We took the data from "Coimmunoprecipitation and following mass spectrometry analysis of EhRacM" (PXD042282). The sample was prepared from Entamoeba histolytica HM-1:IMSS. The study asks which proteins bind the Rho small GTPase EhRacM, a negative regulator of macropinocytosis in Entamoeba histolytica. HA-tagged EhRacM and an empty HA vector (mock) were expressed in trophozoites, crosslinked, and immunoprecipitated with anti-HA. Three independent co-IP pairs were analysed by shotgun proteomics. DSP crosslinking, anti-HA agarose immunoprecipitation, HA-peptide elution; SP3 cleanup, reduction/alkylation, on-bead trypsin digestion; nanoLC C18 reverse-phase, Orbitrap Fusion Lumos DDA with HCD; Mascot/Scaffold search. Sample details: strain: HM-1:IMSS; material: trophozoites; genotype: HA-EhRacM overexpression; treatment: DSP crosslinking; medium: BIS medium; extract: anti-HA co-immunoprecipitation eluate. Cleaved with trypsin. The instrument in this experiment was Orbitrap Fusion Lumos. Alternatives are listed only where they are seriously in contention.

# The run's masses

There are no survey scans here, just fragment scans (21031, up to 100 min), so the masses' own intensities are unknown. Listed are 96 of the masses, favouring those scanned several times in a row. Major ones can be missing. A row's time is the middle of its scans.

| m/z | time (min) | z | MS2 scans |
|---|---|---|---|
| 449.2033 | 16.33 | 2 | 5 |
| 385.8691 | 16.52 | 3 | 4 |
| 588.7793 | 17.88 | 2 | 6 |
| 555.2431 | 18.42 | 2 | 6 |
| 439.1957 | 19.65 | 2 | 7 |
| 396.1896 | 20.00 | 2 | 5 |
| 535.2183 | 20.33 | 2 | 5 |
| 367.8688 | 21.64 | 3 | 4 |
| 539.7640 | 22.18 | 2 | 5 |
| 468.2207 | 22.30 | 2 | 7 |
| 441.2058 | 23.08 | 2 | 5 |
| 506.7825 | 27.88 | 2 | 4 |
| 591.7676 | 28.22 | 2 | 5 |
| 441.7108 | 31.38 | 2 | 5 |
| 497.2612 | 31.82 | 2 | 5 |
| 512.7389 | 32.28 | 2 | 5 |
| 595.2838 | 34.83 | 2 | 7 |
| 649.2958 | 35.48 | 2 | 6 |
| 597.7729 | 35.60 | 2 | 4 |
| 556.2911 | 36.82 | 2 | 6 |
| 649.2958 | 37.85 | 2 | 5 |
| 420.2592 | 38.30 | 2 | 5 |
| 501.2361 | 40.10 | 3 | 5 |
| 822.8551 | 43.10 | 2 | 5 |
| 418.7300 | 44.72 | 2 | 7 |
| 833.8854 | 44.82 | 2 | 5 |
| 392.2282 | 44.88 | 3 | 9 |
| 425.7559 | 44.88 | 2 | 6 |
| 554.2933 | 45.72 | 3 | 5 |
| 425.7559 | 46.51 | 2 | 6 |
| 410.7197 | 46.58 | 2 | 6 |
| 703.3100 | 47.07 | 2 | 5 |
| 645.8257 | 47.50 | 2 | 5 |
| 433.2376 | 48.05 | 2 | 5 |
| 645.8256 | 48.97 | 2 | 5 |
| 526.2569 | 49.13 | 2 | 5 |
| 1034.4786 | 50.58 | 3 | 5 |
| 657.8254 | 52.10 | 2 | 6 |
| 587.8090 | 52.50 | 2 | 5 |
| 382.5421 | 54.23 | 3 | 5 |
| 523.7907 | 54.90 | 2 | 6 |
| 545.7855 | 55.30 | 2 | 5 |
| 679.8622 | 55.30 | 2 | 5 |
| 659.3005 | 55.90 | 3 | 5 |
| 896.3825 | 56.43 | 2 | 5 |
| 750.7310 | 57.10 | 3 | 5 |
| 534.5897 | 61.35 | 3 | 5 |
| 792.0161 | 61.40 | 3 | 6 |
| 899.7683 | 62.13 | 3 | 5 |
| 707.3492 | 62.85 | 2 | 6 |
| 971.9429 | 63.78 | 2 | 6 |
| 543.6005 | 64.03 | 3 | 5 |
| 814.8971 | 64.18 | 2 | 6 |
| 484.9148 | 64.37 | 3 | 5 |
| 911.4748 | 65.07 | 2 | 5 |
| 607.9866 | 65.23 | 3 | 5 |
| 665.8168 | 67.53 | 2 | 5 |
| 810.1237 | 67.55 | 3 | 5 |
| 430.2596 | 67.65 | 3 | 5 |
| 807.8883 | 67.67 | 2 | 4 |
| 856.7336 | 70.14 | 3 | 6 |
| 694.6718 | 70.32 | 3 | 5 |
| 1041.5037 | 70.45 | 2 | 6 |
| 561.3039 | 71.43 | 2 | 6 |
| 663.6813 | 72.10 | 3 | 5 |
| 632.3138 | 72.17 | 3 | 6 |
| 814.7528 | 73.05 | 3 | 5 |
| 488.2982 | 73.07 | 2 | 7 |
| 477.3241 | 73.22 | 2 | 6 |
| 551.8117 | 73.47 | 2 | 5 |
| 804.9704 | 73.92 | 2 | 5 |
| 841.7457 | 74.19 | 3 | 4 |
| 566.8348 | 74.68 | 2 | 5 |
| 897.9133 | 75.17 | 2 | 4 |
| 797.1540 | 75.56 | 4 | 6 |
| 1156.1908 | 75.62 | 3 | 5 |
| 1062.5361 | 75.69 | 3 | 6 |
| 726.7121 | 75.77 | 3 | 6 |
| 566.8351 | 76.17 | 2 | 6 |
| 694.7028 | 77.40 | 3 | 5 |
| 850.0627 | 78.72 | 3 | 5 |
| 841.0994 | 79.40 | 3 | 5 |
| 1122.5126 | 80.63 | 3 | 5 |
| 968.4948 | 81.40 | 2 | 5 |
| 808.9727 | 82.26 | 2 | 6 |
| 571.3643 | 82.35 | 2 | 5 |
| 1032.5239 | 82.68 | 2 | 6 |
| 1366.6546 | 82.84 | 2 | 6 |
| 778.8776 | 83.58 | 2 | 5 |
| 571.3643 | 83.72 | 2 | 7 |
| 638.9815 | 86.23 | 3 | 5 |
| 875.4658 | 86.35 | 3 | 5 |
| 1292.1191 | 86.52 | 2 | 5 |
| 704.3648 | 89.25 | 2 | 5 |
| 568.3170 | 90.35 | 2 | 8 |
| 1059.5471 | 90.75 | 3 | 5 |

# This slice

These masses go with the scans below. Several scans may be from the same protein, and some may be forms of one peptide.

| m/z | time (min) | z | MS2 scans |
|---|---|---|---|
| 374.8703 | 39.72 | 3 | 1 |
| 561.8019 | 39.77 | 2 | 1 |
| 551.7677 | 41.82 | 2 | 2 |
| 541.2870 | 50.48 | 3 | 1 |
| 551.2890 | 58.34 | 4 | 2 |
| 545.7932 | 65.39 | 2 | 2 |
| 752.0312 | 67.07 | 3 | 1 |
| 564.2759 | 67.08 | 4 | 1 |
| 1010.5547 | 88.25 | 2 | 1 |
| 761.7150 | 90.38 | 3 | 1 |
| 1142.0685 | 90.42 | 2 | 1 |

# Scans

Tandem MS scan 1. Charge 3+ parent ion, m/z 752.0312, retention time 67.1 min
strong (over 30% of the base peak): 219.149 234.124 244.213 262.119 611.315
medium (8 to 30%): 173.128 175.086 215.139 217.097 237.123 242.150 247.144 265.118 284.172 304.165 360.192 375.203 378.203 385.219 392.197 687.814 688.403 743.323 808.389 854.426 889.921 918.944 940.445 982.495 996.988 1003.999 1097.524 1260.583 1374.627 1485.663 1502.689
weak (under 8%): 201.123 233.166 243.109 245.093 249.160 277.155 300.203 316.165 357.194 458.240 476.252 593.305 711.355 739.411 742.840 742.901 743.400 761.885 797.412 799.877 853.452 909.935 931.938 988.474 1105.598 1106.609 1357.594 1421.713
Assignments: 284.172 is y2, 385.219 is y3, 611.315 is y5, 739.411 is y6, 853.452 is y7, 982.495 is y8, 1097.524 is y9, 1260.583 is y10, 1374.627 is y11, 687.814 is y11²⁺, 1502.689 is y12, 808.389 is y13²⁺, 889.921 is y14²⁺, 940.445 is y15²⁺, 996.988 is y16²⁺, 262.119 is b2, 375.203 is b3, 476.252 is b4, 593.305 is y5-H2O, 1357.594 is y11-NH3, 1485.663 is y12-NH3, 742.840 is y12-H2O²⁺, 799.877 is y13-NH3²⁺, 931.938 is y15-NH3²⁺, 988.474 is y16-NH3²⁺, 245.093 is b2-NH3, 357.194 is b3-H2O, 458.240 is b4-H2O, 234.124 is a2, 215.139 is internal-LT, 237.123 is internal-TY-CO, 242.150 is internal-LQ, 243.109 is internal-QN, 249.160 is internal-YL-CO, 265.118 is internal-TY, 277.155 is internal-YL, 360.192 is internal-LTY-H2O, 378.203 is internal-LTY
Top candidate: NFLTYLQNYDENKPETHK
Confidence: very high
Alternatives: n/a

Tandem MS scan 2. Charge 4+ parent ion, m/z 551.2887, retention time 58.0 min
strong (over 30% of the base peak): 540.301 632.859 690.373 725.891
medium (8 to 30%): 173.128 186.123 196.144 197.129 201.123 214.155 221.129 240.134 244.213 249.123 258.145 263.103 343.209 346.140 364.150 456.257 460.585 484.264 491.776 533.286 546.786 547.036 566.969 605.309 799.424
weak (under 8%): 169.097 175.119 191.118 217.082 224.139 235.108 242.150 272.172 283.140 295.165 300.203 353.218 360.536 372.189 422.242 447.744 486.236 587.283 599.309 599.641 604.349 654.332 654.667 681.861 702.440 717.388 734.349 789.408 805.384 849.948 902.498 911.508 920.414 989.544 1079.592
Assignments: 175.119 is y1, 272.172 is y2, 343.209 is y6²⁺, 911.508 is y8, 456.257 is y8²⁺, 491.776 is y9²⁺, 1079.592 is y10, 540.301 is y10²⁺, 360.536 is y10³⁺, 604.349 is y11²⁺, 632.859 is y12²⁺, 422.242 is y12³⁺, 690.373 is y13²⁺, 460.585 is y13³⁺, 725.891 is y14²⁺, 484.264 is y14³⁺, 799.424 is y15²⁺, 533.286 is y15³⁺, 849.948 is y16²⁺, 566.969 is y16³⁺, 605.309 is y17³⁺, 654.332 is y18³⁺, 242.150 is b2, 447.744 is y8-NH3²⁺, 681.861 is y13-NH3²⁺, 224.139 is b2-H2O, 372.189 is b3-NH3, 486.236 is b4-H2O, 587.283 is b5-H2O, 734.349 is b6-H2O, 805.384 is b7-H2O, 920.414 is b8-H2O, 214.155 is a2, 546.786 is prec-H2O⁴⁺, 547.036 is prec-NH3⁴⁺, 169.097 is internal-PA, 173.128 is internal-SL-CO, 186.123 is internal-GK, 201.123 is internal-SL, 217.082 is internal-DT, 221.129 is internal-TF-CO, 235.108 is internal-FD-CO, 240.134 is internal-SLG-H2O, 249.123 is internal-TF, 258.145 is internal-SLG, 263.103 is internal-FD, 346.140 is internal-FDT-H2O, 364.150 is internal-FDT, 654.667 is y18³⁺ isotope
Top candidate: QLFDTFAN(deam)GKPAPESLGRPR
Confidence: very high
Alternatives: n/a

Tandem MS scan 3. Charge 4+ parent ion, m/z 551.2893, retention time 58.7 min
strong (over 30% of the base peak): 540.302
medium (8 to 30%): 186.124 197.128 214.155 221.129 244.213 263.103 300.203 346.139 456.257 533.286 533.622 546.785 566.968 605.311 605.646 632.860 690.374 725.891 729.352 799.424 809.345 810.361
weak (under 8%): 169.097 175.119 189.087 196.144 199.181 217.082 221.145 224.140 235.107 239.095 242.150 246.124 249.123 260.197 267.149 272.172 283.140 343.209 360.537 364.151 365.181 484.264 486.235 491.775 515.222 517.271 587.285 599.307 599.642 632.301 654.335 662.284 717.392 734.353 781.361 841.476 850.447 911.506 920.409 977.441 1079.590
Same precursor as scan 2. The peaks in common include that scan's y13²⁺, y14²⁺, y14³⁺, y15²⁺, y15³⁺, y16³⁺, y17³⁺ and y18³⁺.
Assignments: 175.119 is y1, 272.172 is y2, 343.209 is y6²⁺, 911.506 is y8, 456.257 is y8²⁺, 491.775 is y9²⁺, 1079.590 is y10, 540.302 is y10²⁺, 360.537 is y10³⁺, 632.860 is y12²⁺, 690.374 is y13²⁺, 725.891 is y14²⁺, 484.264 is y14³⁺, 799.424 is y15²⁺, 533.286 is y15³⁺, 566.968 is y16³⁺, 605.311 is y17³⁺, 654.335 is y18³⁺, 242.150 is b2, 224.140 is b2-H2O, 486.235 is b4-H2O, 587.285 is b5-H2O, 734.353 is b6-H2O, 920.409 is b8-H2O, 977.441 is b9-H2O, 214.155 is a2, 546.785 is prec-H2O⁴⁺, 169.097 is internal-PA, 186.124 is internal-GK, 189.087 is internal-DT-CO, 217.082 is internal-DT, 221.129 is internal-TF-CO, 235.107 is internal-FD-CO, 249.123 is internal-TF, 263.103 is internal-FD, 346.139 is internal-FDT-H2O, 364.151 is internal-FDT, 533.622 is y15³⁺ isotope, 605.646 is y17³⁺ isotope
Top candidate: QLFDTFAN(deam)GKPAPESLGRPR
Confidence: very high
Alternatives: n/a

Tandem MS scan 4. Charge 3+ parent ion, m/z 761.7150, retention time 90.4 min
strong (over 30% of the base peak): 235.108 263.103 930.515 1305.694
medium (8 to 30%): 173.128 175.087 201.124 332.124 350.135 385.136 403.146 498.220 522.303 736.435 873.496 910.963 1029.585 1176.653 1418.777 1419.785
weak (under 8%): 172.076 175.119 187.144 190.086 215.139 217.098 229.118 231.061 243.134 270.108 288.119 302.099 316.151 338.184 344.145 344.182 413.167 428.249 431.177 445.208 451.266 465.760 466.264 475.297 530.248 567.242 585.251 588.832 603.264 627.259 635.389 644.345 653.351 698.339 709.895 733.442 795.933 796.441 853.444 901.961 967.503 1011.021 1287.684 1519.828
Assignments: 175.119 is y1, 338.184 is y2, 451.266 is y3, 522.303 is y4, 635.389 is y5, 736.435 is y6, 873.496 is y7, 930.515 is y8, 465.760 is y8²⁺, 1029.585 is y9, 1176.653 is y10, 588.832 is y10²⁺, 1305.694 is y11, 653.351 is y11²⁺, 1418.777 is y12, 709.895 is y12²⁺, 1519.828 is y13, 795.933 is y14²⁺, 853.444 is y15²⁺, 910.963 is y16²⁺, 967.503 is y17²⁺, 1011.021 is y18²⁺, 263.103 is b2, 350.135 is b3, 428.249 is y7-H2O²⁺, 1287.684 is y11-H2O, 644.345 is y11-H2O²⁺, 901.961 is y16-H2O²⁺, 332.124 is b3-H2O, 445.208 is b4-H2O, 235.108 is a2, 173.128 is internal-SL-CO, 187.144 is internal-TI-CO, 201.124 is internal-SL, 215.139 is internal-TI, 229.118 is internal-LD, 231.061 is internal-DD, 243.134 is internal-IE, 270.108 is internal-DAT-H2O, 288.119 is internal-DAT, 302.099 is internal-DDA, 316.151 is internal-SLD, 344.145 is internal-LDD, 344.182 is internal-TIE, 403.146 is internal-DDAT, 431.177 is internal-SLDD, 796.441 is y14²⁺ isotope, 1419.785 is y12 isotope
Top candidate: DFSLDDATIEFVGHTIALYR
Confidence: very high
Alternatives: n/a

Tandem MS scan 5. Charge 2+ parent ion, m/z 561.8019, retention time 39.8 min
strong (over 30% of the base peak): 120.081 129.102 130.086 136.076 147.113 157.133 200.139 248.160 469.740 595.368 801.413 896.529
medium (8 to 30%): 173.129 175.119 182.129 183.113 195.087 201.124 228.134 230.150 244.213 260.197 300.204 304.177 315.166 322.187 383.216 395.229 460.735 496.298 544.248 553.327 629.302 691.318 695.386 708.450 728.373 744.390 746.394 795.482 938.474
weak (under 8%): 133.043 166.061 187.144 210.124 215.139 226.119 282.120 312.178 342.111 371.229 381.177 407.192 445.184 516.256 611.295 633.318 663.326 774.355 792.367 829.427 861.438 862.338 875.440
Assignments: 147.113 is y1, 248.160 is y2, 395.229 is y3, 744.390 is y6, 801.413 is y7, 938.474 is y8, 469.740 is y8²⁺, 322.187 is b3, 629.302 is b6, 728.373 is b7, 875.440 is b8, 129.102 is y1-H2O, 130.086 is y1-NH3, 230.150 is y2-H2O, 460.735 is y8-H2O²⁺, 304.177 is b3-H2O, 611.295 is b6-H2O, 157.133 is a2, 195.087 is internal-HG, 282.120 is internal-HGS, 407.192 is internal-GSYV, 445.184 is internal-HGSY, 120.081 is Imm-F, 136.076 is Imm-Y
Top candidate: AIHGSYVFTK
Confidence: very high
Alternatives: n/a

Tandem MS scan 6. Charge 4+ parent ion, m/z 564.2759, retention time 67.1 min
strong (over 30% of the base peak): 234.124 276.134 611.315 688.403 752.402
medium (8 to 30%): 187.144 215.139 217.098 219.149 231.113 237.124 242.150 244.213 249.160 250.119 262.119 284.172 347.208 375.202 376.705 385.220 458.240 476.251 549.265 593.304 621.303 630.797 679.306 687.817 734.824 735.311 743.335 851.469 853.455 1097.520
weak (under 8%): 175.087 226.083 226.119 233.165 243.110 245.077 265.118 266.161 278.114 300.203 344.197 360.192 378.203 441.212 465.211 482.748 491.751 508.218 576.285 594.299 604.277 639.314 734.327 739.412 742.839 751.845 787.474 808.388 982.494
The same neutral mass as scan 1, in a different charge state and at about the same time. Shared peaks include scan 1's y3, y5, y6, y7, y8, y9, y11²⁺ and y13²⁺.
Assignments: 284.172 is y2, 385.220 is y3, 611.315 is y5, 739.412 is y6, 853.455 is y7, 982.494 is y8, 491.751 is y8²⁺, 1097.520 is y9, 549.265 is y9²⁺, 630.797 is y10²⁺, 687.817 is y11²⁺, 751.845 is y12²⁺, 808.388 is y13²⁺, 262.119 is b2, 375.202 is b3, 476.251 is b4, 639.314 is b5, 752.402 is b6, 266.161 is y2-H2O, 593.304 is y5-H2O, 482.748 is y8-H2O²⁺, 679.306 is y11-NH3²⁺, 742.839 is y12-H2O²⁺, 743.335 is y12-NH3²⁺, 458.240 is b4-H2O, 621.303 is b5-H2O, 234.124 is a2, 347.208 is a3, 187.144 is internal-LT-CO, 215.139 is internal-LT, 237.124 is internal-TY-CO, 242.150 is internal-LQ, 243.110 is internal-QN, 245.077 is internal-DE, 250.119 is internal-NY-CO, 265.118 is internal-TY, 278.114 is internal-NY, 360.192 is internal-LTY-H2O, 378.203 is internal-LTY, 465.211 is internal-PETH
Top candidate: NFLTYLQNYDENKPETHK
Confidence: very high
Alternatives: n/a

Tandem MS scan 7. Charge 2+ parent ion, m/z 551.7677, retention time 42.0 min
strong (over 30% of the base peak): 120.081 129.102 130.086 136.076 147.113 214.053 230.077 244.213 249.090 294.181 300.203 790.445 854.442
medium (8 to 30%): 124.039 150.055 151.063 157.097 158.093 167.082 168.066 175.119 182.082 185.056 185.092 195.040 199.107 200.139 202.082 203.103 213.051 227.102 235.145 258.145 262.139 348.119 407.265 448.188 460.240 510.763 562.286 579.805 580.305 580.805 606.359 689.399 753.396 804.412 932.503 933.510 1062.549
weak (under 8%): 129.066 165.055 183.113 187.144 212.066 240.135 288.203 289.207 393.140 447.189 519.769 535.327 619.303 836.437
Assignments: 147.113 is y1, 294.181 is y2, 407.265 is y3, 535.327 is y4, 606.359 is y5, 753.396 is y6, 854.442 is y7, 249.090 is b2, 129.102 is y1-H2O, 130.086 is y1-NH3, 689.399 is y6-CH4SO, 790.445 is y7-CH4SO, 836.437 is y7-H2O, 185.092 is b2-CH4SO, 519.769 is prec-CH4SO²⁺, 448.188 is internal-TM(ox)AQ, 120.081 is Imm-F
Top candidate: TM(ox)TM(ox)AQLFK
Confidence: very high
Alternatives: n/a

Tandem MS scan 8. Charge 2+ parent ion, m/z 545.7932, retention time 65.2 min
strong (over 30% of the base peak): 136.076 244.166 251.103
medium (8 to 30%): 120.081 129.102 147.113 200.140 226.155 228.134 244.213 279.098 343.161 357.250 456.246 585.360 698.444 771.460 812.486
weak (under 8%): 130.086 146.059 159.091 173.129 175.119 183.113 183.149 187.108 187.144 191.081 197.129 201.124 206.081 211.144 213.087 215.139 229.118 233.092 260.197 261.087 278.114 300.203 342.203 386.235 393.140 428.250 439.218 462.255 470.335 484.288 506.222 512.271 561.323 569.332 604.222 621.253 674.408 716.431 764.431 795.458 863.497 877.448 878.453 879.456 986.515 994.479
Assignments: 147.113 is y1, 244.166 is y2, 357.250 is y3, 470.335 is y4, 585.360 is y5, 698.444 is y6, 812.486 is y7, 279.098 is b2, 393.140 is b3, 506.222 is b4, 621.253 is b5, 129.102 is y1-H2O, 130.086 is y1-NH3, 226.155 is y2-H2O, 795.458 is y7-NH3, 261.087 is b2-H2O, 604.222 is b5-NH3, 251.103 is a2, 183.149 is internal-IP-CO, 200.140 is internal-NI-CO, 201.124 is internal-ID-CO, 211.144 is internal-IP, 228.134 is internal-NI, 229.118 is internal-ID, 278.114 is internal-YN, 342.203 is internal-IDI, 343.161 is internal-NID, 456.246 is internal-NIDI, 136.076 is Imm-Y
Top candidate: DYNIDIIPK
Confidence: very high
Alternatives: n/a

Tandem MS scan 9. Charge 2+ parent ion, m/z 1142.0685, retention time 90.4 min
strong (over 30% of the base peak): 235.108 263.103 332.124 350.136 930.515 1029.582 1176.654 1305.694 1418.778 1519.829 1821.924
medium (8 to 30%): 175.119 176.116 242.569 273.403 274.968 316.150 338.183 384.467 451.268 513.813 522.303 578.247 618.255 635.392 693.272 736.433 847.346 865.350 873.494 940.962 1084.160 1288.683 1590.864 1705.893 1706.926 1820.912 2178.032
Same neutral mass as scan 4, in a different charge state and at about the same time. The peaks in common include that scan's y6, y7, y8, y9, y10, y11, y12 and y13.
Assignments: 175.119 is y1, 338.183 is y2, 451.268 is y3, 522.303 is y4, 635.392 is y5, 736.433 is y6, 873.494 is y7, 930.515 is y8, 1029.582 is y9, 1176.654 is y10, 1305.694 is y11, 1418.778 is y12, 1519.829 is y13, 1590.864 is y14, 1705.893 is y15, 1820.912 is y16, 263.103 is b2, 350.136 is b3, 578.247 is b5, 693.272 is b6, 865.350 is b8, 332.124 is b3-H2O, 847.346 is b8-H2O, 235.108 is a2, 316.150 is internal-SLD, 1821.924 is y16 isotope
Top candidate: DFSLDDATIEFVGHTIALYR
Confidence: very high
Alternatives: n/a

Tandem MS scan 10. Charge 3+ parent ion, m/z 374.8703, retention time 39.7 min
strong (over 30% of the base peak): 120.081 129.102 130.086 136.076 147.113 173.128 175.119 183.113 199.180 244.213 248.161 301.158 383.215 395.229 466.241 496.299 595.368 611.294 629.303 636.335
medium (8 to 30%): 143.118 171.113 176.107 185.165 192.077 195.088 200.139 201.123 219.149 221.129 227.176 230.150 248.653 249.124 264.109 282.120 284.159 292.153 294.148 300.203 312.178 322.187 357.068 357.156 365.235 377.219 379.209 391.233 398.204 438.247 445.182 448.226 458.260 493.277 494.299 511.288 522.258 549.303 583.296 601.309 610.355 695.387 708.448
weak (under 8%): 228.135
The same neutral mass as scan 5, in a different charge state and at about the same time. Shared peaks include scan 5's b3, b6, y1, y2 and y3.
Assignments: 147.113 is y1, 248.161 is y2, 395.229 is y3, 494.299 is y4, 322.187 is b3, 379.209 is b4, 466.241 is b5, 629.303 is b6, 129.102 is y1-H2O, 130.086 is y1-NH3, 230.150 is y2-H2O, 377.219 is y3-H2O, 448.226 is b5-H2O, 611.294 is b6-H2O, 438.247 is a5, 601.309 is a6, 264.109 is internal-HGS-H2O, 282.120 is internal-HGS, 445.182 is internal-HGSY, 120.081 is Imm-F, 136.076 is Imm-Y
Top candidate: AIHGSYVFTK
Confidence: very high
Alternatives: n/a
Probable second peptide in the scan: QVTSIVIAHR, charge 3, m/z 375.23; its peaks: 175.119 is y1, 228.135 is b2, 312.178 is y2, 383.215 is y3, 496.299 is y4, 595.368 is y5, 708.448 is y6

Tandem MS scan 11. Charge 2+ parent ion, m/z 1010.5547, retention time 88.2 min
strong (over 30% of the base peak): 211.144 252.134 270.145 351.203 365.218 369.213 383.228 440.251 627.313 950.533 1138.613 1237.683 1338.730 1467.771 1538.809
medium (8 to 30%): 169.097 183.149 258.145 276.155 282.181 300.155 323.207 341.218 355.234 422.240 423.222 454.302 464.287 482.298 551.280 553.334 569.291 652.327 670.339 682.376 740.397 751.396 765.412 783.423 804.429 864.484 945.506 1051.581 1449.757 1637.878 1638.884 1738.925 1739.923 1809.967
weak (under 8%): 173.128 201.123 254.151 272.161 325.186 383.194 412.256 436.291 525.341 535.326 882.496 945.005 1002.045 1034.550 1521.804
Assignments: 276.155 is y2, 423.222 is y3, 627.313 is y5, 740.397 is y6, 950.533 is y8, 1051.581 is y9, 1138.613 is y10, 1237.683 is y11, 1338.730 is y12, 1467.771 is y13, 1538.809 is y14, 1637.878 is y15, 1738.925 is y16, 1809.967 is y17, 211.144 is b2, 282.181 is b3, 383.228 is b4, 482.298 is b5, 553.334 is b6, 682.376 is b7, 783.423 is b8, 882.496 is b9, 258.145 is y2-H2O, 1034.550 is y9-NH3, 1449.757 is y13-H2O, 945.005 is y18-H2O²⁺, 945.506 is y18-NH3²⁺, 365.218 is b4-H2O, 464.287 is b5-H2O, 535.326 is b6-H2O, 765.412 is b8-H2O, 864.484 is b9-H2O, 183.149 is a2, 355.234 is a4, 454.302 is a5, 525.341 is a6, 1002.045 is prec-NH3²⁺, 169.097 is internal-PA, 173.128 is internal-TV-CO, 201.123 is internal-TV, 252.134 is internal-PAT-H2O, 254.151 is internal-ATV-H2O, 270.145 is internal-PAT, 272.161 is internal-ATV, 300.155 is internal-VAE, 369.213 is internal-PATV, 440.251 is internal-PATVA, 569.291 is internal-PATVAE, 1638.884 is y15 isotope, 1739.923 is y16 isotope
Top candidate: IPATVAETVSTPLLGFFEK
Confidence: very high
Alternatives: n/a

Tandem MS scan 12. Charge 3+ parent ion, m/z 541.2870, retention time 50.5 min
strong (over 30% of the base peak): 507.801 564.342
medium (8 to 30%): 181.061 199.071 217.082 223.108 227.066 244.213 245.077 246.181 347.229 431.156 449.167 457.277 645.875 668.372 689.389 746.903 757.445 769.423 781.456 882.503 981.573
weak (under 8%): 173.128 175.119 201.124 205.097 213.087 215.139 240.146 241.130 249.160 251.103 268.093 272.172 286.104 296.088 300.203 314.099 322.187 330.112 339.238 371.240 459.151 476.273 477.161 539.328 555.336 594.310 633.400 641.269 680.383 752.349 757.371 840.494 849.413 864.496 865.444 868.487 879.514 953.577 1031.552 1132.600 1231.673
Assignments: 246.181 is y2, 347.229 is y3, 476.273 is y4, 757.445 is y7, 457.277 is y8²⁺, 507.801 is y9²⁺, 564.342 is y10²⁺, 645.875 is y11²⁺, 689.389 is y12²⁺, 746.903 is y13²⁺, 245.077 is b2, 322.187 is y6-NH3²⁺, 555.336 is y10-H2O²⁺, 680.383 is y12-H2O²⁺, 227.066 is b2-H2O, 314.099 is b3-H2O, 477.161 is b4-H2O, 217.082 is a2, 173.128 is internal-TV-CO, 201.124 is internal-TV, 215.139 is internal-LT, 223.108 is internal-SY-CO, 251.103 is internal-SY, 371.240 is internal-LTR
Top candidate: EDSYLTRPAIETVK
Confidence: very high
Alternatives: n/a

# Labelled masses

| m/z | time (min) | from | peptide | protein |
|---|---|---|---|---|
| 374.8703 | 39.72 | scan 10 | AIHGSYVFTK | Rab GDP dissociation inhibitor (B1N309) |
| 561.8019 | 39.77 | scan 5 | AIHGSYVFTK | Rab GDP dissociation inhibitor (B1N309) |
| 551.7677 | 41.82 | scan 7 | TM(ox)TM(ox)AQLFK | Rab GDP dissociation inhibitor (B1N309) |
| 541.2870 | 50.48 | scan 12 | EDSYLTRPAIETVK | Rab GDP dissociation inhibitor (B1N309) |
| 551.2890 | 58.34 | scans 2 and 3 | QLFDTFAN(deam)GKPAPESLGRPR | Rab GDP dissociation inhibitor (B1N309) |
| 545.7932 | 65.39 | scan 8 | DYNIDIIPK | Rab GDP dissociation inhibitor (B1N309) |
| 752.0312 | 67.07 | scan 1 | NFLTYLQNYDENKPETHK | Rab GDP dissociation inhibitor (B1N309) |
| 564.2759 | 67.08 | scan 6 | NFLTYLQNYDENKPETHK | Rab GDP dissociation inhibitor (B1N309) |
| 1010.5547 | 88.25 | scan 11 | IPATVAETVSTPLLGFFEK | Rab GDP dissociation inhibitor (B1N309) |
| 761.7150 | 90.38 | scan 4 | DFSLDDATIEFVGHTIALYR | Rab GDP dissociation inhibitor (B1N309) |
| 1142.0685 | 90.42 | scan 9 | DFSLDDATIEFVGHTIALYR | Rab GDP dissociation inhibitor (B1N309) |

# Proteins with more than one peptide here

- Scans 1, 2, 3, 4, 5, 6, 7, 8, 9, 10, 11 and 12: 8 peptides of Rab GDP dissociation inhibitor (EHI_167060, B1N309). These scans cover residues 50-78, 103-112, 118-136, 141-158 and 164-206 of its 439 residues.